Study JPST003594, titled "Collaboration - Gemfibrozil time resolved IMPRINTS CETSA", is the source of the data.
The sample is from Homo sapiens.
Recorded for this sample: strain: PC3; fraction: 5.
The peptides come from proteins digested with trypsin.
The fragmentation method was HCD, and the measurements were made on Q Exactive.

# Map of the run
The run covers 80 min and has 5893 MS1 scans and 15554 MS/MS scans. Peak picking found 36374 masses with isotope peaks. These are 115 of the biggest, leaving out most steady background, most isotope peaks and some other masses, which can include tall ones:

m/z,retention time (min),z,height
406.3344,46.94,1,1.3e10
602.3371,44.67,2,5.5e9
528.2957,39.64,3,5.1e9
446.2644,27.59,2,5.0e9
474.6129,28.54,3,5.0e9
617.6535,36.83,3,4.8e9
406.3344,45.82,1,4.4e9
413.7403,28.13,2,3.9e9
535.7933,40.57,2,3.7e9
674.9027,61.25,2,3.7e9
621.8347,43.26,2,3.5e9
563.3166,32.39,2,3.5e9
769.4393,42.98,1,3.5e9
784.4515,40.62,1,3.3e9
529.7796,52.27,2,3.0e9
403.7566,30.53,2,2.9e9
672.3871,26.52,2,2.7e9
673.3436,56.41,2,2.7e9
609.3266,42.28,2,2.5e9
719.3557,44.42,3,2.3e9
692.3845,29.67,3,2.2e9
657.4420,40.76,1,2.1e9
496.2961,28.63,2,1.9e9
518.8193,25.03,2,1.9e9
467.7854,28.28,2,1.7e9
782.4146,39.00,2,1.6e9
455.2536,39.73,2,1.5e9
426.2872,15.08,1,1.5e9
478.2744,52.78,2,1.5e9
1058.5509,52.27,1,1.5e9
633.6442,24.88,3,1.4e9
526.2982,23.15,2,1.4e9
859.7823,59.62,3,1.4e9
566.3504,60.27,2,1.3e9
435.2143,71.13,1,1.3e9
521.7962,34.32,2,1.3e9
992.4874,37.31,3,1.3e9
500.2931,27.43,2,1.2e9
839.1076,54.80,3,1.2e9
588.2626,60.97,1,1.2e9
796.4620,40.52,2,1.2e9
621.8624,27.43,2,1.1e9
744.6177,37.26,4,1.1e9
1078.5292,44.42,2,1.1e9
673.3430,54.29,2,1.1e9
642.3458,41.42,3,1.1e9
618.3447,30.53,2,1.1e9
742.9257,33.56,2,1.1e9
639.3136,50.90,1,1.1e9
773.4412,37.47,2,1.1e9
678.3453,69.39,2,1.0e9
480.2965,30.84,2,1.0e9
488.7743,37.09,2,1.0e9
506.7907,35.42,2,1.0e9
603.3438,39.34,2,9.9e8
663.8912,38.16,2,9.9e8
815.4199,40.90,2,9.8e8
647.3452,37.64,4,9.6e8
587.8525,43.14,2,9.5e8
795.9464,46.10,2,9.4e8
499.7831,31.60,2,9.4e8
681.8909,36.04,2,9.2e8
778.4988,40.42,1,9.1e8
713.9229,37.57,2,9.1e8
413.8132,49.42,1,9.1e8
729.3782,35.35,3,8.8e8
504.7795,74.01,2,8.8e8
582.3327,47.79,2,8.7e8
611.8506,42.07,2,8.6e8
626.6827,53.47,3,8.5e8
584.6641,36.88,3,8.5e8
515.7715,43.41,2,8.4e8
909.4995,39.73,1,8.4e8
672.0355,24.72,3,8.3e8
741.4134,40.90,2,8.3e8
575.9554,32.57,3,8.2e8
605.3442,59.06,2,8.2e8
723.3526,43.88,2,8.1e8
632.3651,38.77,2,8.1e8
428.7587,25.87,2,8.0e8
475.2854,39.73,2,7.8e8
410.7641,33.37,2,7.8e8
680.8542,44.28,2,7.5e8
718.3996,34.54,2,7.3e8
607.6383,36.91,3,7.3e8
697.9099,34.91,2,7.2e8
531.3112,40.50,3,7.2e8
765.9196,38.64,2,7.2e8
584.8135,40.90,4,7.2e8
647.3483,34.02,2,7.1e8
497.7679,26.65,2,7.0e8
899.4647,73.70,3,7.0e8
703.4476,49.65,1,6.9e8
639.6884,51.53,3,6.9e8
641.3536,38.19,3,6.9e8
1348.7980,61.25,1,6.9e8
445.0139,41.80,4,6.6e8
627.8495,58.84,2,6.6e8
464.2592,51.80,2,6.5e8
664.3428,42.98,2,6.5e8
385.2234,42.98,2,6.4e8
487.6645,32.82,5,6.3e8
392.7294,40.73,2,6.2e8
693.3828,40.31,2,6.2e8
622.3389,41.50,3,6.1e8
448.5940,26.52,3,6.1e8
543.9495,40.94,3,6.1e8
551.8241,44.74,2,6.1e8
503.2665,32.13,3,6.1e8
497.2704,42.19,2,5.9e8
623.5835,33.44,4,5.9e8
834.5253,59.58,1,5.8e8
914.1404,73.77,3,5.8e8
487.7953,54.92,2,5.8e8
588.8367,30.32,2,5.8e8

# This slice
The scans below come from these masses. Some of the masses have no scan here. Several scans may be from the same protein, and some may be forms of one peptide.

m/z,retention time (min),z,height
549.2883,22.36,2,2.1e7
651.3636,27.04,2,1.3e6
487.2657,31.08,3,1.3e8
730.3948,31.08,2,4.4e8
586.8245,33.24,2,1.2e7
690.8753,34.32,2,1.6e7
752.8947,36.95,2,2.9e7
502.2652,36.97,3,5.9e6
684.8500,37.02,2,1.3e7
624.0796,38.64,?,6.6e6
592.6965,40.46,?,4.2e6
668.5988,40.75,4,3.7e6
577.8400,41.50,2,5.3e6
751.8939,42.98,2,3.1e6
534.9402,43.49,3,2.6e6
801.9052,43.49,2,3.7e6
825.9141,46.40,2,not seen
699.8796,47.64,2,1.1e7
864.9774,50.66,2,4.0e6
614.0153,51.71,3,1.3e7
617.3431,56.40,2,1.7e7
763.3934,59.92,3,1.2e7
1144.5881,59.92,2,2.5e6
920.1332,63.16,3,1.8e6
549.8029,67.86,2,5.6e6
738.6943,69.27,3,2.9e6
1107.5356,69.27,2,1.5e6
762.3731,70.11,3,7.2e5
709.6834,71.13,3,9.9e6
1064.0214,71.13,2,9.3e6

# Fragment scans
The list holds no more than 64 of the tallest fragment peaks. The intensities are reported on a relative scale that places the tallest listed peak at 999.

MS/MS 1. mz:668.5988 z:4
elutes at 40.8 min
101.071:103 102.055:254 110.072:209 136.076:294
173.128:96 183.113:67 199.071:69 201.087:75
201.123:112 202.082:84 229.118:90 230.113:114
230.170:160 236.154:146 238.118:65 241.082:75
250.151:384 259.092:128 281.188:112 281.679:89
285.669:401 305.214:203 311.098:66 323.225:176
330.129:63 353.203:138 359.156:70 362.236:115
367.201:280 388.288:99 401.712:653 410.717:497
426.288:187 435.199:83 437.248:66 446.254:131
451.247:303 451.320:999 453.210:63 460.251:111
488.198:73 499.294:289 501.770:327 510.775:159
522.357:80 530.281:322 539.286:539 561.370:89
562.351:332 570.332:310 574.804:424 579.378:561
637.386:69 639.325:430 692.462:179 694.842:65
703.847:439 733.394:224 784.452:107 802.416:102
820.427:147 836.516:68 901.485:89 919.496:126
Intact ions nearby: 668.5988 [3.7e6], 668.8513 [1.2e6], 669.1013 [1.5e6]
Putative peptide: (+304.21)-GHAYSVTGAEEVESNGSLQK(+304.21) [0.99]
Protein: Calpain-2 catalytic subunit (CAPN2, P17655)
Interpreted peaks: 101.071 -> Imm-Q; 102.055 -> Imm-E; 110.072 -> Imm-H; 136.076 -> Imm-Y; 173.128 -> int(VT-CO); 183.113 -> int(VT-H2O); 201.087 -> int(AE); 201.123 -> int(VT); 202.082 -> int(SN); 229.118 -> int(EV); 230.113 -> int(TGA); 241.082 -> int(EE-H2O); 250.151 -> b2^2; 259.092 -> int(EE); 281.679 -> y2-NH3^2; 285.669 -> b3^2; 305.214 -> intact tag; 330.129 -> int(AEE); 359.156 -> int(TGAE); 362.236 -> b1; 367.201 -> b4^2; 401.712 -> b5-H2O^2; 410.717 -> b5^2; 451.247 -> b6-H2O^2; 451.320 -> y1; 460.251 -> b6^2; 499.294 -> b2; 501.770 -> b7-H2O^2; 510.775 -> b7^2; 530.281 -> b8-H2O^2; 539.286 -> b8^2; 561.370 -> y2-H2O; 562.351 -> y2-NH3; 570.332 -> b3; 574.804 -> b9^2; 579.378 -> y2; 639.325 -> b10^2; 692.462 -> y3; 694.842 -> b11-H2O^2; 703.847 -> b11^2; 733.394 -> b4; 802.416 -> b5-H2O; 820.427 -> b5; 836.516 -> y5; 901.485 -> b6-H2O; 919.496 -> b6

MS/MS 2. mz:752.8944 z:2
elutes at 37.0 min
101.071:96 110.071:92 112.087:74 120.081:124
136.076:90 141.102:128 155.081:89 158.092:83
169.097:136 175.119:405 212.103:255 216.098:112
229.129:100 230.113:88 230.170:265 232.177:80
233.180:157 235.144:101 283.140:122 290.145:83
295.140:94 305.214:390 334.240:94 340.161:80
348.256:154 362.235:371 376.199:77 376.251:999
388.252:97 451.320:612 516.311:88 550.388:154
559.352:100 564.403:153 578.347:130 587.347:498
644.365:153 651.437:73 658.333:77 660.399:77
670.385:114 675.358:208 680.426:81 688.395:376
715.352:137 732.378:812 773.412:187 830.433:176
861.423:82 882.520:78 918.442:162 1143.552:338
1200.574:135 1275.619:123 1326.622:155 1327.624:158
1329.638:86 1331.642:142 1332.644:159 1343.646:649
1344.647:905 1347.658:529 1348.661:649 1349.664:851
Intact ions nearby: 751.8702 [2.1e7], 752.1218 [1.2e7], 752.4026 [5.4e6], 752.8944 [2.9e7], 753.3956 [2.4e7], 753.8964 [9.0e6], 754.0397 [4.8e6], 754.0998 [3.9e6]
Putative peptide: (+304.21)-GPGAGEGPGGAFAR [0.99]
Protein: WAS protein family homolog 2 (WASH2P, Q6VEQ5) (or a close relative)
Interpreted peaks: 112.087 -> Imm-R-NH3; 120.081 -> Imm-F; 158.092 -> y1-NH3; 175.119 -> y1; 212.103 -> int(GPG); 229.129 -> y2-NH3; 283.140 -> int(PGAG); 305.214 -> intact tag; 334.240 -> a1; 362.235 -> b1; 376.199 -> y3-NH3; 516.311 -> b3; 559.352 -> a4; 587.347 -> b4; 644.365 -> b5; 658.333 -> y7-NH3; 675.358 -> y7; 715.352 -> y8-NH3; 732.378 -> y8; 773.412 -> b6; 830.433 -> b7; 861.423 -> y9; 918.442 -> y10; 1143.552 -> y13

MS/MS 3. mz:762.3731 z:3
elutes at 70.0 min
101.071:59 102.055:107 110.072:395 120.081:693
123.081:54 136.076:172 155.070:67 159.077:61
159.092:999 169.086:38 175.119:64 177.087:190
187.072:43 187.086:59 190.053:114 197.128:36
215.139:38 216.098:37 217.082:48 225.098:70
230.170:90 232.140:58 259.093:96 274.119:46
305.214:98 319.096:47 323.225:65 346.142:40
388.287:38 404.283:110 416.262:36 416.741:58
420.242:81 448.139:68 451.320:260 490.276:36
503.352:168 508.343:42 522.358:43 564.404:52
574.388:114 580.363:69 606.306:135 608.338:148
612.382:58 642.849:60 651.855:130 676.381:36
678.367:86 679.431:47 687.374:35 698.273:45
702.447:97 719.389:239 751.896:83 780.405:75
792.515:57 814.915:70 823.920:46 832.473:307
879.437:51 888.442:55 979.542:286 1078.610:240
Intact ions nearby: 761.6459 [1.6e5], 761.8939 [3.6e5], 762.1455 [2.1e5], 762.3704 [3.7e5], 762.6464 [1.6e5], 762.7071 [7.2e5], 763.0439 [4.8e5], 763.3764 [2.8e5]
Putative peptide: (+304.21)-DGELLFVHSAEGSEFWSA [0.99]
Protein: Calpain-2 catalytic subunit (CAPN2, P17655)
Interpreted peaks: 102.055 -> Imm-E; 110.072 -> Imm-H; 120.081 -> Imm-F; 159.077 -> y2-H2O; 159.092 -> Imm-W; 177.087 -> y2; 187.072 -> int(GE); 217.082 -> int(SE); 225.098 -> int(HS); 274.119 -> int(WS); 305.214 -> intact tag; 420.242 -> b1; 606.306 -> b3; 608.338 -> b8^2; 642.849 -> b9-H2O^2; 651.855 -> b9^2; 678.367 -> b10-H2O^2; 687.374 -> b10^2; 719.389 -> b4; 751.896 -> b11^2; 780.405 -> b12^2; 814.915 -> b13-H2O^2; 823.920 -> b13^2; 832.473 -> b5; 879.437 -> b14-H2O^2; 888.442 -> b14^2; 979.542 -> b6; 1078.610 -> b7

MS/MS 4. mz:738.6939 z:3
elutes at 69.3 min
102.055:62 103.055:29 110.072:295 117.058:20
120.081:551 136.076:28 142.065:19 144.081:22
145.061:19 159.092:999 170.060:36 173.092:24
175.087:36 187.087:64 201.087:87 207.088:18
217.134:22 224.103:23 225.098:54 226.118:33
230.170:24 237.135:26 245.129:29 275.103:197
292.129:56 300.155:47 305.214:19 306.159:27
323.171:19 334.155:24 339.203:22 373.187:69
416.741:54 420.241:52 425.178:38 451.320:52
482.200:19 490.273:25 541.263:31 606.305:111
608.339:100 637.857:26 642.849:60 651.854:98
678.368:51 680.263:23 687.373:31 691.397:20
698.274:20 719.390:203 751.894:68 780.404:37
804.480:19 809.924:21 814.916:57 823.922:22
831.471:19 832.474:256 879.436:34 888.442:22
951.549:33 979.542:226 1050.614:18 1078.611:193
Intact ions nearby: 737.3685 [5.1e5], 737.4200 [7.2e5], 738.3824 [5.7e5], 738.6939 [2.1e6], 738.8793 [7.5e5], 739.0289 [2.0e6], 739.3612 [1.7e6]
Against scan 3, this peptide measures about 71.04 Da lighter. Recurring here: that scan's b7, b8^2, b9^2, b10^2, b11^2, b12^2, b13^2 and b14^2.
Putative peptide: (+304.21)-DGELLFVHSAEGSEFWS [0.99]
Protein: Calpain-2 catalytic subunit (CAPN2, P17655)
Interpreted peaks: 102.055 -> Imm-E; 110.072 -> Imm-H; 120.081 -> Imm-F; 145.061 -> int(GS); 159.092 -> Imm-W; 173.092 -> int(AE-CO); 201.087 -> int(AE); 207.088 -> int(HS-H2O); 225.098 -> int(HS); 237.135 -> int(VH); 292.129 -> y2; 300.155 -> int(GEL); 305.214 -> intact tag; 306.159 -> int(FW-CO); 334.155 -> int(FW); 420.241 -> b1; 425.178 -> int(HSAE); 606.305 -> b3; 608.339 -> b8^2; 642.849 -> b9-H2O^2; 651.854 -> b9^2; 678.368 -> b10-H2O^2; 687.373 -> b10^2; 691.397 -> a4; 719.390 -> b4; 751.894 -> b11^2; 780.404 -> b12^2; 804.480 -> a5; 814.916 -> b13-H2O^2; 823.922 -> b13^2; 832.474 -> b5; 879.436 -> b14-H2O^2; 888.442 -> b14^2; 951.549 -> a6; 979.542 -> b6; 1050.614 -> a7; 1078.611 -> b7

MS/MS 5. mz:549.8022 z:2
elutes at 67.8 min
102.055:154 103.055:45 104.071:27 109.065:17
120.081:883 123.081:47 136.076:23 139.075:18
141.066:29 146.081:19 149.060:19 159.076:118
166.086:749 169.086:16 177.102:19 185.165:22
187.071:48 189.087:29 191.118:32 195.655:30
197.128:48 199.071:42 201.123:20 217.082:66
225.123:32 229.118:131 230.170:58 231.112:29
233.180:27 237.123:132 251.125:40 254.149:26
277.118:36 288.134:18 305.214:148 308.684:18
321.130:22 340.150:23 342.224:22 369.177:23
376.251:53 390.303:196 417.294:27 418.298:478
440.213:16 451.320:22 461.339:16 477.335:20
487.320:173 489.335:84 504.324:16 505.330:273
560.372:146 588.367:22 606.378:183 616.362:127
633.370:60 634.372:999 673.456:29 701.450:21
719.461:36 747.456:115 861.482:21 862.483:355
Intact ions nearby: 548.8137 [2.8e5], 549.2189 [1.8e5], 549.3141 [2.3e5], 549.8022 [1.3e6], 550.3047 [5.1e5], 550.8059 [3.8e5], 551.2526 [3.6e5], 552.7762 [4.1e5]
Putative peptide: (+304.21)-ISELDAF [0.98]
Protein: Proteasome activator complex subunit 1 (PSME1, Q06323)
Interpreted peaks: 102.055 -> Imm-E; 120.081 -> Imm-F; 159.076 -> int(DA-CO); 166.086 -> y1; 187.071 -> int(DA); 189.087 -> int(SE-CO); 199.071 -> int(SE-H2O); 201.123 -> int(LD-CO); 217.082 -> int(SE); 229.118 -> int(LD); 237.123 -> y2; 305.214 -> intact tag; 390.303 -> a1; 418.298 -> b1; 477.335 -> a2; 487.320 -> b2-H2O; 505.330 -> b2; 606.378 -> a3; 616.362 -> b3-H2O; 634.372 -> b3; 719.461 -> a4; 747.456 -> b4; 862.483 -> b5

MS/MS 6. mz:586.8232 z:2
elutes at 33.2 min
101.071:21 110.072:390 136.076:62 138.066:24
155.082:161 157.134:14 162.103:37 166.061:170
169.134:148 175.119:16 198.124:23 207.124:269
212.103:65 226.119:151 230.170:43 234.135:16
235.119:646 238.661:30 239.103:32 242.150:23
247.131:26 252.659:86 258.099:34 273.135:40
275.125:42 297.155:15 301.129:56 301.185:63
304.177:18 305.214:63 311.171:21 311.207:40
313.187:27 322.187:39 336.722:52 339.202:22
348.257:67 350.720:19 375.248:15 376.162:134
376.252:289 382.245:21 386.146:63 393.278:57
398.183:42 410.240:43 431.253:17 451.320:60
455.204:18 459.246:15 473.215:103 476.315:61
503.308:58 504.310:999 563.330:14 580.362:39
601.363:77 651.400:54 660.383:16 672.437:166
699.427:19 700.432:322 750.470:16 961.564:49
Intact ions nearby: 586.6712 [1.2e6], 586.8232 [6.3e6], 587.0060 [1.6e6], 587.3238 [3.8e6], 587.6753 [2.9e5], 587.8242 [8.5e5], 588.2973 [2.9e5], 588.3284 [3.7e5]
Putative peptide: (+304.21)-AQPVPHYG [0.99]
Protein: Targeting protein for Xklp2 (TPX2, Q9ULW0)
Interpreted peaks: 101.071 -> Imm-Q; 110.072 -> Imm-H; 136.076 -> Imm-Y; 198.124 -> int(QP-CO); 207.124 -> int(PH-CO); 226.119 -> int(QP); 235.119 -> int(PH); 239.103 -> y2; 273.135 -> int(HY-CO); 301.129 -> int(HY); 305.214 -> intact tag; 348.257 -> a1; 376.162 -> y3; 376.252 -> b1; 398.183 -> int(PHY); 455.204 -> y4-H2O; 473.215 -> y4; 476.315 -> a2; 504.310 -> b2; 601.363 -> b3; 672.437 -> a4; 700.432 -> b4

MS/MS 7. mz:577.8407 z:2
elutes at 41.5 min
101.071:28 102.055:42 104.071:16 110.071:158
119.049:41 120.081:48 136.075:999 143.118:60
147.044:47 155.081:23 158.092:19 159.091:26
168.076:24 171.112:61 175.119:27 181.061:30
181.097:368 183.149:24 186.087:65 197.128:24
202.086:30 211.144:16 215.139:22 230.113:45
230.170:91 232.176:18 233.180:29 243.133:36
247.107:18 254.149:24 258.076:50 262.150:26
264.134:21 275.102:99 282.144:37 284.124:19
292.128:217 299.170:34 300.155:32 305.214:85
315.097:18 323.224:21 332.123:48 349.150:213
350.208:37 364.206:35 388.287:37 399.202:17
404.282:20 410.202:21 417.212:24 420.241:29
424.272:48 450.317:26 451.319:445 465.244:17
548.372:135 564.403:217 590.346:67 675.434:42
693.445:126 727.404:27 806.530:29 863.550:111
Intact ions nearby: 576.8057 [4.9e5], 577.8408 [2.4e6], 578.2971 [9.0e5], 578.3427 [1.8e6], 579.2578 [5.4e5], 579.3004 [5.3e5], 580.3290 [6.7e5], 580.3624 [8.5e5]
Putative peptide: YQGLEIK(+304.21) [0.98]
Protein: Targeting protein for Xklp2 (TPX2, Q9ULW0)
Interpreted peaks: 101.071 -> Imm-Q; 102.055 -> Imm-E; 136.075 -> Imm-Y; 143.118 -> int(GL-CO); 158.092 -> int(QG-CO); 171.112 -> int(GL); 186.087 -> int(QG); 215.139 -> int(LE-CO); 243.133 -> int(LE); 264.134 -> a2; 275.102 -> b2-NH3; 282.144 -> int(GLE-H2O); 292.128 -> b2; 299.170 -> int(QGL); 300.155 -> int(GLE); 305.214 -> intact tag; 332.123 -> b3-NH3; 349.150 -> b3; 451.319 -> y1; 564.403 -> y2; 675.434 -> y3-H2O; 693.445 -> y3; 806.530 -> y4; 863.550 -> y5

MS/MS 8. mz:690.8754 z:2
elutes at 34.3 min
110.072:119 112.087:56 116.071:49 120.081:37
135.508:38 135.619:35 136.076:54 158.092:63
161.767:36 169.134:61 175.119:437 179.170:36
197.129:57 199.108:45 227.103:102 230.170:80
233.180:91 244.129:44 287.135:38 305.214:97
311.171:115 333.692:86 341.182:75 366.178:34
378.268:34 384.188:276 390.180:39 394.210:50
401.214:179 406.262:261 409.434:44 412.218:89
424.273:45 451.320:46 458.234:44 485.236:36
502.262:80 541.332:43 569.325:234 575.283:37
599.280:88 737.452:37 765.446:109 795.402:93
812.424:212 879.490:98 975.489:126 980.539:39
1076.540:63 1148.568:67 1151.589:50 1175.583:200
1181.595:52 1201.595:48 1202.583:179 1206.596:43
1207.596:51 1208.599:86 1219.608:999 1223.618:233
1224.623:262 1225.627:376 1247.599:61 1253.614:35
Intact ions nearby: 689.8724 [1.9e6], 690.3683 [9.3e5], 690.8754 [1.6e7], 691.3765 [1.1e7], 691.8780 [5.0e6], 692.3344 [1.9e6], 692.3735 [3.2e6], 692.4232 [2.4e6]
Putative peptide: (+304.21)-TYPVNTPER [0.99]
Protein: DnaJ homolog subfamily C member 2 (DNAJC2, Q99543)
Interpreted peaks: 112.087 -> Imm-R-NH3; 136.076 -> Imm-Y; 158.092 -> y1-NH3; 175.119 -> y1; 287.135 -> y2-NH3; 305.214 -> intact tag; 311.171 -> int(PVN); 378.268 -> a1; 384.188 -> y3-NH3; 401.214 -> y3; 406.262 -> b1; 412.218 -> int(PVNT); 485.236 -> y4-NH3; 502.262 -> y4; 541.332 -> a2; 569.325 -> b2; 599.280 -> y5-NH3; 737.452 -> a4; 765.446 -> b4; 795.402 -> y7-NH3; 812.424 -> y7; 879.490 -> b5; 975.489 -> y8; 980.539 -> b6

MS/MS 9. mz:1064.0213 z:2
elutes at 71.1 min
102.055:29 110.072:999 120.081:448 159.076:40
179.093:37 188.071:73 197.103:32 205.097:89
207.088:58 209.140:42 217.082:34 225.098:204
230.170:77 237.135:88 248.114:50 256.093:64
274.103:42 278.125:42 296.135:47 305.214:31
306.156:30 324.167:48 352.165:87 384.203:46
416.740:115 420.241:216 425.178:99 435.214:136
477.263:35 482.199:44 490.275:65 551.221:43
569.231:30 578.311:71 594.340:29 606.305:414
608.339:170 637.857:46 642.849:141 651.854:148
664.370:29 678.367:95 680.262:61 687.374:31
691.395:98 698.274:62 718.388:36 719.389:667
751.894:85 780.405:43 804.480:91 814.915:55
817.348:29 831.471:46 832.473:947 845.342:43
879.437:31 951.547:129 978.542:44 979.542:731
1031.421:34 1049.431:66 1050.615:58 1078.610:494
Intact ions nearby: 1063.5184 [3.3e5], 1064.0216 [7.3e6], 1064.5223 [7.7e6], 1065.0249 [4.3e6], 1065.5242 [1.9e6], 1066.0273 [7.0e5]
Compared with scan 4, the neutral mass is about 87.03 Da lighter. The peaks in common include that scan's b5, b6, b7, b8^2, b9^2, b10^2, b11^2 and b12^2. Moved by the same mass: that scan's y2 to 205.097 (y1 here).
Putative peptide: (+304.21)-DGELLFVHSAEGSEFW [0.99]
Protein: Calpain-2 catalytic subunit (CAPN2, P17655)
Interpreted peaks: 102.055 -> Imm-E; 110.072 -> Imm-H; 120.081 -> Imm-F; 159.076 -> int(SA); 197.103 -> int(HS-CO); 205.097 -> y1; 207.088 -> int(HS-H2O); 209.140 -> int(VH-CO); 217.082 -> int(SE); 225.098 -> int(HS); 237.135 -> int(VH); 256.093 -> int(EGS-H2O); 274.103 -> int(EGS); 278.125 -> int(HSA-H2O); 296.135 -> int(HSA); 305.214 -> intact tag; 306.156 -> int(VHS-H2O); 324.167 -> int(VHS); 352.165 -> y2; 384.203 -> int(FVH); 420.241 -> b1; 425.178 -> int(HSAE); 477.263 -> b2; 578.311 -> a3; 606.305 -> b3; 608.339 -> b8^2; 642.849 -> b9-H2O^2; 651.854 -> b9^2; 678.367 -> b10-H2O^2; 687.374 -> b10^2; 691.395 -> a4; 719.389 -> b4; 751.894 -> b11^2; 780.405 -> b12^2; 804.480 -> a5; 814.915 -> b13-H2O^2; 832.473 -> b5; 879.437 -> b14-H2O^2; 951.547 -> a6; 979.542 -> b6; 1031.421 -> y9-H2O; 1049.431 -> y9; 1050.615 -> a7; 1078.610 -> b7

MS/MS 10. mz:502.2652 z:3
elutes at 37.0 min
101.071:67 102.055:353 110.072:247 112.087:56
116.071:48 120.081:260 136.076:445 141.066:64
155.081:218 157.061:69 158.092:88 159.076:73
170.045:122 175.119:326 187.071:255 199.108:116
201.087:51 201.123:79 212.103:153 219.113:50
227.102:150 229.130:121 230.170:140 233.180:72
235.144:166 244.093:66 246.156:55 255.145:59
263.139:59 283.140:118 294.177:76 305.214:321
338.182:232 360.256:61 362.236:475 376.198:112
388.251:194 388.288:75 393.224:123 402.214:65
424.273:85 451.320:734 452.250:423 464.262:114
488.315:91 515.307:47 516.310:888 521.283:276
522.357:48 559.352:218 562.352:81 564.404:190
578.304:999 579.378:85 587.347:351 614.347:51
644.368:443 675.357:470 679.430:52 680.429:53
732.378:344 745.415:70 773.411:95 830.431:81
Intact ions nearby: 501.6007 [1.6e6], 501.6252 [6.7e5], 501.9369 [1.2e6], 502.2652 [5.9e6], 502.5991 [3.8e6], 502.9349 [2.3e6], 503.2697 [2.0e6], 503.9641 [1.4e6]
Same neutral mass as scan 2, in a different charge state and at about the same time. Shared peaks include that scan's b3, b4, b5, b6, b7, y1, y7 and y8.
Putative peptide: (+304.21)-GPGAGEGPGGAFAR [0.99]
Protein: WAS protein family homolog 2 (WASH2P, Q6VEQ5) (or a close relative)
Interpreted peaks: 102.055 -> Imm-E; 112.087 -> Imm-R-NH3; 120.081 -> Imm-F; 155.081 -> int(PG); 158.092 -> y1-NH3; 159.076 -> int(GE-CO); 175.119 -> y1; 187.071 -> int(GE); 212.103 -> int(GPG); 219.113 -> int(AF); 229.130 -> y2-NH3; 244.093 -> int(GEG); 246.156 -> y2; 283.140 -> int(PGAG); 305.214 -> intact tag; 338.182 -> y7^2; 362.236 -> b1; 376.198 -> y3-NH3; 393.224 -> y3; 464.262 -> y4; 488.315 -> a3; 516.310 -> b3; 521.283 -> y5; 559.352 -> a4; 578.304 -> y6; 587.347 -> b4; 644.368 -> b5; 675.357 -> y7; 732.378 -> y8; 745.415 -> a6; 773.411 -> b6; 830.431 -> b7

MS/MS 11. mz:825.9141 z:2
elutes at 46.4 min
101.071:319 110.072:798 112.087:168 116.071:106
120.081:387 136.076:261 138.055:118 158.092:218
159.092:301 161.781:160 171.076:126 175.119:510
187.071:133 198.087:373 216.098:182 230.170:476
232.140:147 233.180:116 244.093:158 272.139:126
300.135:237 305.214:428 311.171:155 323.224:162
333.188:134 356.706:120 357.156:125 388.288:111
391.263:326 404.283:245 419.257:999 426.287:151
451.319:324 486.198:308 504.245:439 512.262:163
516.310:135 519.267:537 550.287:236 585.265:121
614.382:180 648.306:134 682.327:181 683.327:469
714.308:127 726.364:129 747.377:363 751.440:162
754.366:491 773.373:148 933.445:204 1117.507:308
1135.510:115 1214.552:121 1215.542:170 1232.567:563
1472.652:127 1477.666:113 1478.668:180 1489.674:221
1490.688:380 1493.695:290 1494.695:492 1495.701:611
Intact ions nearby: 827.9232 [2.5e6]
Putative peptide: (+304.21)-NPW(+15.99)GEVEWTGR [0.90]
Protein: Calpain-2 catalytic subunit (CAPN2, P17655)
Interpreted peaks: 112.087 -> Imm-R-NH3; 158.092 -> y1-NH3; 159.092 -> Imm-W; 175.119 -> y1; 232.140 -> y2; 305.214 -> intact tag; 333.188 -> y3; 357.156 -> int(PW(+15.99)G); 391.263 -> a1; 419.257 -> b1; 486.198 -> int(PW(+15.99)GE); 516.310 -> b2; 519.267 -> y4; 585.265 -> int(PW(+15.99)GEV); 648.306 -> y5; 714.308 -> int(PW(+15.99)GEVE); 747.377 -> y6; 933.445 -> y8; 1117.507 -> y9-H2O; 1135.510 -> y9; 1214.552 -> y10-H2O; 1215.542 -> y10-NH3; 1232.567 -> y10

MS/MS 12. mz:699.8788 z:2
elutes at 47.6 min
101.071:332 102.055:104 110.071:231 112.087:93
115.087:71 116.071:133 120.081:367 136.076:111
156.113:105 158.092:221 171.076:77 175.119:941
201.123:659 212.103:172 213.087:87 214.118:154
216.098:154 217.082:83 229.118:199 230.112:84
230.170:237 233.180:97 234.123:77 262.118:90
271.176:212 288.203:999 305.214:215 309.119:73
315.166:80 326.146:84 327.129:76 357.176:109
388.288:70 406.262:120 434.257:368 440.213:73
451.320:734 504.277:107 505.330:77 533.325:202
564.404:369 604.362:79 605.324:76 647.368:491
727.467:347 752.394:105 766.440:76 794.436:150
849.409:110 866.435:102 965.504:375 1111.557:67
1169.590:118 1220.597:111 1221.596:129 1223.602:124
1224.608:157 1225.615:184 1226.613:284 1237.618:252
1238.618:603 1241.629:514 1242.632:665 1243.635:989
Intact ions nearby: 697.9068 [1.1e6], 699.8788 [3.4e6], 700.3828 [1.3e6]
Putative peptide: (+304.21)-EVNFTSELR [0.99]
Protein: Targeting protein for Xklp2 (TPX2, Q9ULW0)
Interpreted peaks: 102.055 -> Imm-E; 112.087 -> Imm-R-NH3; 120.081 -> Imm-F; 158.092 -> y1-NH3; 175.119 -> y1; 271.176 -> y2-NH3; 288.203 -> y2; 305.214 -> intact tag; 406.262 -> a1; 434.257 -> b1; 504.277 -> y4; 505.330 -> a2; 533.325 -> b2; 605.324 -> y5; 647.368 -> b3; 752.394 -> y6; 766.440 -> a4; 794.436 -> b4; 849.409 -> y7-NH3; 866.435 -> y7; 965.504 -> y8; 1111.557 -> b7

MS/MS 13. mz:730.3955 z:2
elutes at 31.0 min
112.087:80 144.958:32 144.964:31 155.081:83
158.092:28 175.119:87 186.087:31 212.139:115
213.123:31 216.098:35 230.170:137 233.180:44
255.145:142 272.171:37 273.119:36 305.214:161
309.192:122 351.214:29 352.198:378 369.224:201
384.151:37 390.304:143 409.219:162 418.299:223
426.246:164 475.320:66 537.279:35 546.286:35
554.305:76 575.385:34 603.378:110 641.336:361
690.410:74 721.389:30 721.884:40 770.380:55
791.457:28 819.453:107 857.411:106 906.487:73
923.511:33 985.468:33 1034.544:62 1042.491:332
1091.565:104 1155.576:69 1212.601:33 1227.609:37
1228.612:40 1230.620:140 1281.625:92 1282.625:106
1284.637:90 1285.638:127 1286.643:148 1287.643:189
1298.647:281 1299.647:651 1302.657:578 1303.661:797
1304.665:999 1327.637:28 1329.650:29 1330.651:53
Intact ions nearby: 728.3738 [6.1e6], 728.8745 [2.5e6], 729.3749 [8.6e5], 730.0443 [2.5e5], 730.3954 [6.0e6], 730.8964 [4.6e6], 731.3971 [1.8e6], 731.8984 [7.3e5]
Putative peptide: (+304.21)-LGQSESQGPPR [0.99]
Protein: 26S proteasome non-ATPase regulatory subunit 9 (PSMD9, O00233)
Interpreted peaks: 112.087 -> Imm-R-NH3; 158.092 -> y1-NH3; 175.119 -> y1; 255.145 -> y2-NH3; 272.171 -> y2; 273.119 -> int(GQS); 305.214 -> intact tag; 351.214 -> y3-H2O; 352.198 -> y3-NH3; 369.224 -> y3; 390.304 -> a1; 409.219 -> y4-NH3; 418.299 -> b1; 426.246 -> y4; 475.320 -> b2; 537.279 -> y5-NH3; 554.305 -> y5; 575.385 -> a3; 603.378 -> b3; 641.336 -> y6; 690.410 -> b4; 721.389 -> prec-H2O^2; 721.884 -> prec-NH3^2; 770.380 -> y7; 791.457 -> a5; 819.453 -> b5; 857.411 -> y8; 906.487 -> b6; 985.468 -> y9; 1034.544 -> b7; 1042.491 -> y10; 1091.565 -> b8

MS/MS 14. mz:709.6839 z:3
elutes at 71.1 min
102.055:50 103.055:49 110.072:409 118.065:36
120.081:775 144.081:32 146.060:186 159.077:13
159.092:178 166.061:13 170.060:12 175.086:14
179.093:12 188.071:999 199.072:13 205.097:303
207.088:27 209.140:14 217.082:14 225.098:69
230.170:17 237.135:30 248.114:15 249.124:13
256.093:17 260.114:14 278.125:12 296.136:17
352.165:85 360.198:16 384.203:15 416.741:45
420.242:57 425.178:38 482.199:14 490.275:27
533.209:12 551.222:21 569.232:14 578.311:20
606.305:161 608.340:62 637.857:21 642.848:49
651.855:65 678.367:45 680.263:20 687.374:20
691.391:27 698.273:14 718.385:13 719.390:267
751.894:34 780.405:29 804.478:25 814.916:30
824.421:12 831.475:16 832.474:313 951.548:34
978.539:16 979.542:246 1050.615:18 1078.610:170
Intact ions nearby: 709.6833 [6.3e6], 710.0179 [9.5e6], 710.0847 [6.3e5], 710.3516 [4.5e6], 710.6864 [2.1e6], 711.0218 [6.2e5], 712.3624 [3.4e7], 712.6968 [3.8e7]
Same neutral mass as scan 9, in a different charge state and at about the same time. Recurring here: scan 9's b7, b8^2, b9^2, b10^2, b11^2, b12^2, y1 and y2.
Putative peptide: (+304.21)-DGELLFVHSAEGSEFW [0.99]
Protein: Calpain-2 catalytic subunit (CAPN2, P17655)
Interpreted peaks: 102.055 -> Imm-E; 110.072 -> Imm-H; 120.081 -> Imm-F; 159.077 -> int(SA); 159.092 -> Imm-W; 199.072 -> int(SE-H2O); 205.097 -> y1; 207.088 -> int(HS-H2O); 209.140 -> int(VH-CO); 217.082 -> int(SE); 225.098 -> int(HS); 237.135 -> int(VH); 278.125 -> int(HSA-H2O); 296.136 -> int(HSA); 352.165 -> y2; 384.203 -> int(FVH); 420.242 -> b1; 425.178 -> int(HSAE); 578.311 -> a3; 606.305 -> b3; 608.340 -> b8^2; 642.848 -> b9-H2O^2; 651.855 -> b9^2; 678.367 -> b10-H2O^2; 687.374 -> b10^2; 691.391 -> a4; 719.390 -> b4; 751.894 -> b11^2; 780.405 -> b12^2; 804.478 -> a5; 814.916 -> b13-H2O^2; 832.474 -> b5; 951.548 -> a6; 979.542 -> b6; 1050.615 -> a7; 1078.610 -> b7

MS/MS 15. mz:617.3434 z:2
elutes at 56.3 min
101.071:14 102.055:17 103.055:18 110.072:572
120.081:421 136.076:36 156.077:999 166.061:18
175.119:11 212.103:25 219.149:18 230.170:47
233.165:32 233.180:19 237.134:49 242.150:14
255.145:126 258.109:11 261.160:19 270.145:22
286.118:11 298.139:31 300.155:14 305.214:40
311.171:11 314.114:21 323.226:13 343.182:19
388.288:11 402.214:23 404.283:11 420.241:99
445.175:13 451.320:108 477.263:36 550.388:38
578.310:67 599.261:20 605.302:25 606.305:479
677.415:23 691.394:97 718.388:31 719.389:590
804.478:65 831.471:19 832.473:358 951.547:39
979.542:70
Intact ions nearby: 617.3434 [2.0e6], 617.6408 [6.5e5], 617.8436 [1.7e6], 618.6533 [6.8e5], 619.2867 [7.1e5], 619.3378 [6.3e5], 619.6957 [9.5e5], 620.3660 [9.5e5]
Relative to scan 9, the neutral mass is about 893.36 Da lighter. The peaks in common include that scan's b1, b2, b3, b4, b5 and b6. Shifted by that mass: scan 9's y9 to 156.077 (y1 here).
Putative peptide: (+304.21)-DGELLFVH [0.99]
Protein: Calpain-2 catalytic subunit (CAPN2, P17655)
Interpreted peaks: 102.055 -> Imm-E; 110.072 -> Imm-H; 120.081 -> Imm-F; 156.077 -> y1; 233.165 -> int(LF-CO); 237.134 -> y2-H2O; 255.145 -> y2; 261.160 -> int(LF); 300.155 -> int(GEL); 305.214 -> intact tag; 402.214 -> y3; 420.241 -> b1; 477.263 -> b2; 578.310 -> a3; 606.305 -> b3; 691.394 -> a4; 719.389 -> b4; 804.478 -> a5; 832.473 -> b5; 951.547 -> a6; 979.542 -> b6

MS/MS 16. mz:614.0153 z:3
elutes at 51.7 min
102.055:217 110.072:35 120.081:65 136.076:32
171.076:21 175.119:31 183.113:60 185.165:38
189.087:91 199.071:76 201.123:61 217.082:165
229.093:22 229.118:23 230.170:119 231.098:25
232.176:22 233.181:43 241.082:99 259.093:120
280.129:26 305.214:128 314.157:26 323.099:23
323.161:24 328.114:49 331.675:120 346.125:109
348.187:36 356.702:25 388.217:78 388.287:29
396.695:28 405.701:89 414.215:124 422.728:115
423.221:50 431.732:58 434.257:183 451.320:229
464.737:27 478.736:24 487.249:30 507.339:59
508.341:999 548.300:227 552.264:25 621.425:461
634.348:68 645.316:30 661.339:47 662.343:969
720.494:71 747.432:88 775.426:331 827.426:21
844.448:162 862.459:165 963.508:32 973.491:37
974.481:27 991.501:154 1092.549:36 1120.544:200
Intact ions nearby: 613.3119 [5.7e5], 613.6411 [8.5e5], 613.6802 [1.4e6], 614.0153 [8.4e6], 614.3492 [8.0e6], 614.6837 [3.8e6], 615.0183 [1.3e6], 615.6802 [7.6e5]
Putative peptide: (+304.21)-ENNLSEEVLGK(+304.21) [0.99]
Protein: Disks large-associated protein 4 (DLGAP4, Q9Y2H0)
Interpreted peaks: 102.055 -> Imm-E; 183.113 -> int(LS-H2O); 189.087 -> int(SE-CO); 199.071 -> int(SE-H2O); 201.123 -> int(LS); 217.082 -> int(SE); 229.093 -> int(NN); 229.118 -> int(EV); 231.098 -> int(EE-CO); 241.082 -> int(EE-H2O); 259.093 -> int(EE); 305.214 -> intact tag; 328.114 -> int(SEE-H2O); 346.125 -> int(SEE); 434.257 -> b1; 451.320 -> y1; 508.341 -> y2; 548.300 -> b2; 621.425 -> y3; 634.348 -> a3; 645.316 -> b3-NH3; 662.343 -> b3; 720.494 -> y4; 747.432 -> a4; 775.426 -> b4; 844.448 -> b5-H2O; 862.459 -> b5; 963.508 -> a6; 973.491 -> b6-H2O; 974.481 -> b6-NH3; 991.501 -> b6; 1092.549 -> a7; 1120.544 -> b7

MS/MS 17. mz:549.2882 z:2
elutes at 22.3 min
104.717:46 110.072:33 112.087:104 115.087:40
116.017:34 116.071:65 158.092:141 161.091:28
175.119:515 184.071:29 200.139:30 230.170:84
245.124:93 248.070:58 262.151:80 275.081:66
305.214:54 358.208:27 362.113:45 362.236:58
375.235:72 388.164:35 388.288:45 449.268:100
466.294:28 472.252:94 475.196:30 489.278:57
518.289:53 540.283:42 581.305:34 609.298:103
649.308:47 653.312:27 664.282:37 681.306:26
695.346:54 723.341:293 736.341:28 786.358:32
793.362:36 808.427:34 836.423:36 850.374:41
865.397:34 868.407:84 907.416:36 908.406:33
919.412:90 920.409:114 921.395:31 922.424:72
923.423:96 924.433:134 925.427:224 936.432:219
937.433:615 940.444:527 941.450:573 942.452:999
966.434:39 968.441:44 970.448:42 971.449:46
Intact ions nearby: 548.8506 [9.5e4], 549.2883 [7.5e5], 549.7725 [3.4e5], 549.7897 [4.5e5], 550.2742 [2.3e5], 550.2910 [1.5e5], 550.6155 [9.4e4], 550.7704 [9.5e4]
Putative peptide: (+304.21)-GSC(+57.02)NLSR [0.99]
Protein: Glutamine--fructose-6-phosphate aminotransferase [isomerizing] 1 (GFPT1, Q06210)
Interpreted peaks: 112.087 -> Imm-R-NH3; 158.092 -> y1-NH3; 175.119 -> y1; 245.124 -> y2-NH3; 262.151 -> y2; 305.214 -> intact tag; 358.208 -> y3-NH3; 362.113 -> int(SC(+57.02)N); 362.236 -> b1; 375.235 -> y3; 388.164 -> int(C(+57.02)NL); 449.268 -> b2; 472.252 -> y4-NH3; 475.196 -> int(SC(+57.02)NL); 489.278 -> y4; 540.283 -> prec-H2O^2; 581.305 -> a3; 609.298 -> b3; 649.308 -> y5; 695.346 -> a4; 723.341 -> b4; 736.341 -> y6; 808.427 -> a5; 836.423 -> b5

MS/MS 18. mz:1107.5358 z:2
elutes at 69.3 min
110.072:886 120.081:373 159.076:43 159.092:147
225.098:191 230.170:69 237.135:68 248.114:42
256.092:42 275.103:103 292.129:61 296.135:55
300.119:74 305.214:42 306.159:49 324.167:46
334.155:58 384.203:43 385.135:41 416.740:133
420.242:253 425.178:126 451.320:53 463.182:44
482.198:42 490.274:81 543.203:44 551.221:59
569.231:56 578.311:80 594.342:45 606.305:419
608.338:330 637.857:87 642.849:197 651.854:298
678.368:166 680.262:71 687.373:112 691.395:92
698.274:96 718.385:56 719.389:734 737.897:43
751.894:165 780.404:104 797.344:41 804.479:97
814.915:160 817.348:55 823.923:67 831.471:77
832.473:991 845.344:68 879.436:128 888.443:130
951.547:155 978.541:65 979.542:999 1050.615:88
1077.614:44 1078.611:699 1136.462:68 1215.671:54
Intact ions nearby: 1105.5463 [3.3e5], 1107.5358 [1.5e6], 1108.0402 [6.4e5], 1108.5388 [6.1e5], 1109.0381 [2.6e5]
Same neutral mass as scan 4, at another charge and at about the same time. Shared peaks include that scan's b8^2, b9^2, b10^2, b11^2, b12^2, b13^2, b14^2 and y2.
Putative peptide: (+304.21)-DGELLFVHSAEGSEFWS [0.99]
Protein: Calpain-2 catalytic subunit (CAPN2, P17655)
Interpreted peaks: 110.072 -> Imm-H; 120.081 -> Imm-F; 159.076 -> int(SA); 159.092 -> Imm-W; 225.098 -> int(HS); 237.135 -> int(VH); 292.129 -> y2; 296.135 -> int(HSA); 305.214 -> intact tag; 306.159 -> int(FW-CO); 324.167 -> int(VHS); 334.155 -> int(FW); 384.203 -> int(FVH); 420.242 -> b1; 425.178 -> int(HSAE); 578.311 -> a3; 606.305 -> b3; 608.338 -> b8^2; 642.849 -> b9-H2O^2; 651.854 -> b9^2; 678.368 -> b10-H2O^2; 687.373 -> b10^2; 691.395 -> a4; 719.389 -> b4; 751.894 -> b11^2; 780.404 -> b12^2; 804.479 -> a5; 814.915 -> b13-H2O^2; 823.923 -> b13^2; 832.473 -> b5; 879.436 -> b14-H2O^2; 888.443 -> b14^2; 951.547 -> a6; 979.542 -> b6; 1050.615 -> a7; 1078.611 -> b7; 1136.462 -> y10; 1215.671 -> b8

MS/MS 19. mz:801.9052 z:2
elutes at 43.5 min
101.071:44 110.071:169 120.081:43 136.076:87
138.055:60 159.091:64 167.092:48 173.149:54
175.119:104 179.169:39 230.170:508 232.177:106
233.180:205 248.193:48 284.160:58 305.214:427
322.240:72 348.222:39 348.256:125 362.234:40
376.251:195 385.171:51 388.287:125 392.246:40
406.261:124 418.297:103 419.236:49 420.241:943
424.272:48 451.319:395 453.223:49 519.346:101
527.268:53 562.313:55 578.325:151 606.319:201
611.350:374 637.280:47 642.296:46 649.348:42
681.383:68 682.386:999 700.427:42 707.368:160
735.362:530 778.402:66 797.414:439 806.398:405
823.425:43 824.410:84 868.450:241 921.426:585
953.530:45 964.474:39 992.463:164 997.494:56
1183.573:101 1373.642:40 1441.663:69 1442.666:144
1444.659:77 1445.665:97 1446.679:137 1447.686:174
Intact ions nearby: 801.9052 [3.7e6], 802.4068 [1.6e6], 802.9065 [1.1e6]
Putative peptide: (+304.21)-DWEAN(+0.98)AC(+57.02)K(+304.21) [0.99]
Protein: Glutamine--fructose-6-phosphate aminotransferase [isomerizing] 1 (GFPT1, Q06210)
Interpreted peaks: 159.091 -> Imm-W; 305.214 -> intact tag; 392.246 -> a1; 420.241 -> b1; 451.319 -> y1; 578.325 -> a2; 606.319 -> b2; 611.350 -> y2; 682.386 -> y3; 707.368 -> a3; 735.362 -> b3; 778.402 -> a4; 797.414 -> y4; 806.398 -> b4; 868.450 -> y5; 921.426 -> b5; 964.474 -> a6; 992.463 -> b6; 997.494 -> y6; 1183.573 -> y7

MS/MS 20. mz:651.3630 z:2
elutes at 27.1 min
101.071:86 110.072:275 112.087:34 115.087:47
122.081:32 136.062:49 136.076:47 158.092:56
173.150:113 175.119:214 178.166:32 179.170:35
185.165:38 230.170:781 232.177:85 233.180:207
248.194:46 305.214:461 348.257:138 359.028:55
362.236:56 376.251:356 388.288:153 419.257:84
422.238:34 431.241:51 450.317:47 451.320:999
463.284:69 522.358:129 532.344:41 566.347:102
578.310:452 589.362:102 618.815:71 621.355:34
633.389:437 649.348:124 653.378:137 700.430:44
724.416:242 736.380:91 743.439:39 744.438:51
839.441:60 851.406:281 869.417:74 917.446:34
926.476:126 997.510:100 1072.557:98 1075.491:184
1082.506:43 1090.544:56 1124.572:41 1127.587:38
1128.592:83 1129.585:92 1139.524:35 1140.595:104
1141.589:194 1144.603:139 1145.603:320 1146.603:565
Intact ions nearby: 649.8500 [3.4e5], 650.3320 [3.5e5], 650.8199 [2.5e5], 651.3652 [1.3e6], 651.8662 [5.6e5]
Putative peptide: (+304.21)-ASDASDK(+304.21) [0.99]
Protein: Disks large-associated protein 4 (DLGAP4, Q9Y2H0)
Interpreted peaks: 305.214 -> intact tag; 348.257 -> a1; 376.251 -> b1; 451.320 -> y1; 463.284 -> b2; 566.347 -> y2; 578.310 -> b3; 621.355 -> a4; 649.348 -> b4; 653.378 -> y3; 724.416 -> y4; 736.380 -> b5; 839.441 -> y5; 851.406 -> b6; 926.476 -> y6

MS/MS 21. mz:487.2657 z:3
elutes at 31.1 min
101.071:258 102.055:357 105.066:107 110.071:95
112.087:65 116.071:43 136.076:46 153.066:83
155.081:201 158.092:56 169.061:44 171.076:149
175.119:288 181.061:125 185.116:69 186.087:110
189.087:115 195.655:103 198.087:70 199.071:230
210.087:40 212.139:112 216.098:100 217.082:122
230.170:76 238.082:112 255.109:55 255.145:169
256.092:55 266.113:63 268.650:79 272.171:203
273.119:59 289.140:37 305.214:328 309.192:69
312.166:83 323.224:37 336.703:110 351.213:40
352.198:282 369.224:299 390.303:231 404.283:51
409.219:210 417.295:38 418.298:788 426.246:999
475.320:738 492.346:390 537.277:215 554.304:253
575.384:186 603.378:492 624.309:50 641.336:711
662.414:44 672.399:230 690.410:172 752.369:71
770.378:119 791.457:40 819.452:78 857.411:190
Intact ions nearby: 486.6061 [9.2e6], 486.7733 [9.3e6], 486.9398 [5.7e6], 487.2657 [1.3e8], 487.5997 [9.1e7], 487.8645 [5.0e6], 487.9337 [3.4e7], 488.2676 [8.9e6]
Same neutral mass as scan 13, in a different charge state and at about the same time. Recurring here: that scan's y1, y2, y3, y4, y5, y6, y7 and y8.
Putative peptide: (+304.21)-LGQSESQGPPR [0.99]
Protein: 26S proteasome non-ATPase regulatory subunit 9 (PSMD9, O00233)
Interpreted peaks: 101.071 -> Imm-Q; 102.055 -> Imm-E; 112.087 -> Imm-R-NH3; 155.081 -> int(GP); 158.092 -> y1-NH3; 175.119 -> y1; 185.116 -> y3^2; 186.087 -> int(GQ); 189.087 -> int(SE-CO); 198.087 -> int(QS-H2O); 199.071 -> int(SE-H2O); 216.098 -> int(QS); 217.082 -> int(SE); 255.109 -> int(GQS-H2O); 255.145 -> y2-NH3; 272.171 -> y2; 273.119 -> int(GQS); 305.214 -> intact tag; 312.166 -> y6-H2O^2; 351.213 -> y3-H2O; 352.198 -> y3-NH3; 369.224 -> y3; 390.303 -> a1; 409.219 -> y4-NH3; 418.298 -> b1; 426.246 -> y4; 475.320 -> b2; 537.277 -> y5-NH3; 554.304 -> y5; 575.384 -> a3; 603.378 -> b3; 624.309 -> y6-NH3; 641.336 -> y6; 662.414 -> a4; 672.399 -> b4-H2O; 690.410 -> b4; 752.369 -> y7-H2O; 770.378 -> y7; 791.457 -> a5; 819.452 -> b5; 857.411 -> y8

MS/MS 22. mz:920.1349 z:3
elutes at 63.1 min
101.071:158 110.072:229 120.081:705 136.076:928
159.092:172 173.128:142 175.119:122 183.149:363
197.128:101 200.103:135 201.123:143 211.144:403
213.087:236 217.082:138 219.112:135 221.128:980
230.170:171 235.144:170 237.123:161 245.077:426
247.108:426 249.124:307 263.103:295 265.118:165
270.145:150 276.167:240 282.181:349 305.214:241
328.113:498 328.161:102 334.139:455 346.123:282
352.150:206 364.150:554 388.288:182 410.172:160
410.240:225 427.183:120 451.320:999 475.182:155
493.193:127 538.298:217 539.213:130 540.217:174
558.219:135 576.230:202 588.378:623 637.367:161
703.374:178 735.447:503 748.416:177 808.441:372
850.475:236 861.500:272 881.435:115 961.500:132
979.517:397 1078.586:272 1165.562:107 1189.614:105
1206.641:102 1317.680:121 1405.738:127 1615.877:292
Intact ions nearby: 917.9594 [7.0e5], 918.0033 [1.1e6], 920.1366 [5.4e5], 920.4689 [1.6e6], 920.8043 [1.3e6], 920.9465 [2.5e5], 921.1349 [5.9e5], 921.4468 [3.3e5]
Putative peptide: TFDETVSTYVPLAQQVEDFHK(+304.21) [0.99]
Protein: Targeting protein for Xklp2 (TPX2, Q9ULW0)
Interpreted peaks: 101.071 -> Imm-Q; 110.072 -> Imm-H; 120.081 -> Imm-F; 136.076 -> Imm-Y; 173.128 -> int(TV-CO); 183.149 -> int(PL-CO); 197.128 -> int(VP); 200.103 -> int(AQ); 201.123 -> int(TV); 211.144 -> int(PL); 217.082 -> int(DE-CO); 221.128 -> a2; 237.123 -> int(TY-CO); 245.077 -> int(DE); 247.108 -> int(TY-H2O); 249.124 -> b2; 263.103 -> int(FD); 265.118 -> int(TY); 282.181 -> int(PLA); 305.214 -> intact tag; 328.113 -> int(DET-H2O); 328.161 -> int(AQQ); 334.139 -> int(STY-H2O); 346.123 -> int(DET); 352.150 -> int(STY); 364.150 -> b3; 410.240 -> int(PLAQ); 451.320 -> y1; 475.182 -> b4-H2O; 493.193 -> b4; 538.298 -> int(PLAQQ); 576.230 -> b5-H2O; 588.378 -> y2; 637.367 -> int(PLAQQV); 703.374 -> y9^2; 735.447 -> y3; 808.441 -> y11^2; 850.475 -> y4; 961.500 -> y5-H2O; 979.517 -> y5; 1078.586 -> y6; 1189.614 -> y7-NH3; 1206.641 -> y7; 1317.680 -> y8-NH3; 1405.738 -> y9; 1615.877 -> y11

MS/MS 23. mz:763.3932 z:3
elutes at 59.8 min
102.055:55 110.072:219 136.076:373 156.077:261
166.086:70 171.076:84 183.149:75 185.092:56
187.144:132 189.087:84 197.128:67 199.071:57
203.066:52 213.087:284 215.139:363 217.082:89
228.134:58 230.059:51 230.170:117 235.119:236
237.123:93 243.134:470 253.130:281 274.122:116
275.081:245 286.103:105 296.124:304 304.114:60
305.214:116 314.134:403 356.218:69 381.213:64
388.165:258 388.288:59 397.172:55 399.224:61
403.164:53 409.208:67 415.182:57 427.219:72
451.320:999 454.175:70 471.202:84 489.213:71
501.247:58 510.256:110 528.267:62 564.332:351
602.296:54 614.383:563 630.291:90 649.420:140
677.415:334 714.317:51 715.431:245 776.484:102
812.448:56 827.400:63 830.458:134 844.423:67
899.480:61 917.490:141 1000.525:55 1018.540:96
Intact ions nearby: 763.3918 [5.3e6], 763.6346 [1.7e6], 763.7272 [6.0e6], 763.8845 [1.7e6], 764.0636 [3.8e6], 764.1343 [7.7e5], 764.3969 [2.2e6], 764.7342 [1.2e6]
Putative peptide: LEIC(+57.02)NLTPDTLTSDTYK(+304.21) [0.99]
Protein: Calpain-2 catalytic subunit (CAPN2, P17655)
Interpreted peaks: 102.055 -> Imm-E; 136.076 -> Imm-Y; 215.139 -> a2; 243.134 -> b2; 286.103 -> int(TSD-H2O); 296.124 -> int(TPD-H2O); 304.114 -> int(TSD); 305.214 -> intact tag; 314.134 -> int(TPD); 356.218 -> b3; 388.165 -> int(IC(+57.02)N); 403.164 -> int(EIC(+57.02)); 415.182 -> int(TPDT); 427.219 -> int(LTPD); 451.320 -> y1; 489.213 -> int(C(+57.02)NLT); 501.247 -> int(IC(+57.02)NL); 528.267 -> int(PDTLT); 602.296 -> a5; 614.383 -> y2; 630.291 -> b5; 715.431 -> y3; 812.448 -> y4-H2O; 827.400 -> b7-NH3; 830.458 -> y4; 844.423 -> b7; 899.480 -> y5-H2O; 917.490 -> y5; 1000.525 -> y6-H2O; 1018.540 -> y6

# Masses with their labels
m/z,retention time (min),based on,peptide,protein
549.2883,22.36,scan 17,(+304.21)-GSC(+57.02)NLSR,GFPT1
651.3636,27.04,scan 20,(+304.21)-ASDASDK(+304.21),DLGAP4
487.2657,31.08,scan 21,(+304.21)-LGQSESQGPPR,PSMD9
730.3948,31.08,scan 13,(+304.21)-LGQSESQGPPR,PSMD9
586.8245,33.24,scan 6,(+304.21)-AQPVPHYG,TPX2
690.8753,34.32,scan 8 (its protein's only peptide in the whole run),(+304.21)-TYPVNTPER,DNAJC2 (rests on one peptide)
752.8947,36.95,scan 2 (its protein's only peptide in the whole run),(+304.21)-GPGAGEGPGGAFAR,WASH2P (or a close relative) (rests on one peptide)
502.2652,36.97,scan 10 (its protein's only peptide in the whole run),(+304.21)-GPGAGEGPGGAFAR,WASH2P (or a close relative) (rests on one peptide)
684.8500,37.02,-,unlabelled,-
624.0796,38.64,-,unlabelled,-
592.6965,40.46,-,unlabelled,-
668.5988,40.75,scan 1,(+304.21)-GHAYSVTGAEEVESNGSLQK(+304.21),CAPN2
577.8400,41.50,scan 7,YQGLEIK(+304.21),TPX2
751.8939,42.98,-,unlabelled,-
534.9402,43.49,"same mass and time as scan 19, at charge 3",(+304.21)-DWEAN(+0.98)AC(+57.02)K(+304.21),GFPT1
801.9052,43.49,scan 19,(+304.21)-DWEAN(+0.98)AC(+57.02)K(+304.21),GFPT1
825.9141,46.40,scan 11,(+304.21)-NPW(+15.99)GEVEWTGR,CAPN2
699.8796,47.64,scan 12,(+304.21)-EVNFTSELR,TPX2
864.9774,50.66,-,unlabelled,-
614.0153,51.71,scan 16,(+304.21)-ENNLSEEVLGK(+304.21),DLGAP4
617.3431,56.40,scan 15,(+304.21)-DGELLFVH,CAPN2
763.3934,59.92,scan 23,LEIC(+57.02)NLTPDTLTSDTYK(+304.21),CAPN2
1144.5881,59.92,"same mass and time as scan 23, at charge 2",LEIC(+57.02)NLTPDTLTSDTYK(+304.21),CAPN2
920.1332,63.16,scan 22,TFDETVSTYVPLAQQVEDFHK(+304.21),TPX2
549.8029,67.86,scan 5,(+304.21)-ISELDAF,PSME1
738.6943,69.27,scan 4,(+304.21)-DGELLFVHSAEGSEFWS,CAPN2
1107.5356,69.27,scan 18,(+304.21)-DGELLFVHSAEGSEFWS,CAPN2
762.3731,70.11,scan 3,(+304.21)-DGELLFVHSAEGSEFWSA,CAPN2
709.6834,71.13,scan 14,(+304.21)-DGELLFVHSAEGSEFW,CAPN2
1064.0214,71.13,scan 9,(+304.21)-DGELLFVHSAEGSEFW,CAPN2

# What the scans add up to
- Scans 1, 3, 4, 9, 11, 14, 15, 18 and 23: 7 peptides of Calpain-2 catalytic subunit (CAPN2, P17655). These scans cover residues 162-179, 261-280, 286-296 and 338-354 of its 700 residues.
- Scans 6, 7, 12 and 22: 4 peptides of Targeting protein for Xklp2 (TPX2, Q9ULW0). These scans cover residues 280-288, 316-336, 513-520 and 721-727 of its 747 residues.
- Scans 16 and 20: 2 peptides of Disks large-associated protein 4 (DLGAP4, Q9Y2H0). These scans cover residues 831-841 and 945-951 of its 992 residues.
- Scans 17 and 19: 2 peptides of Glutamine--fructose-6-phosphate aminotransferase [isomerizing] 1 (GFPT1, Q06210). These scans cover residues 49-56 and 252-258 of its 699 residues.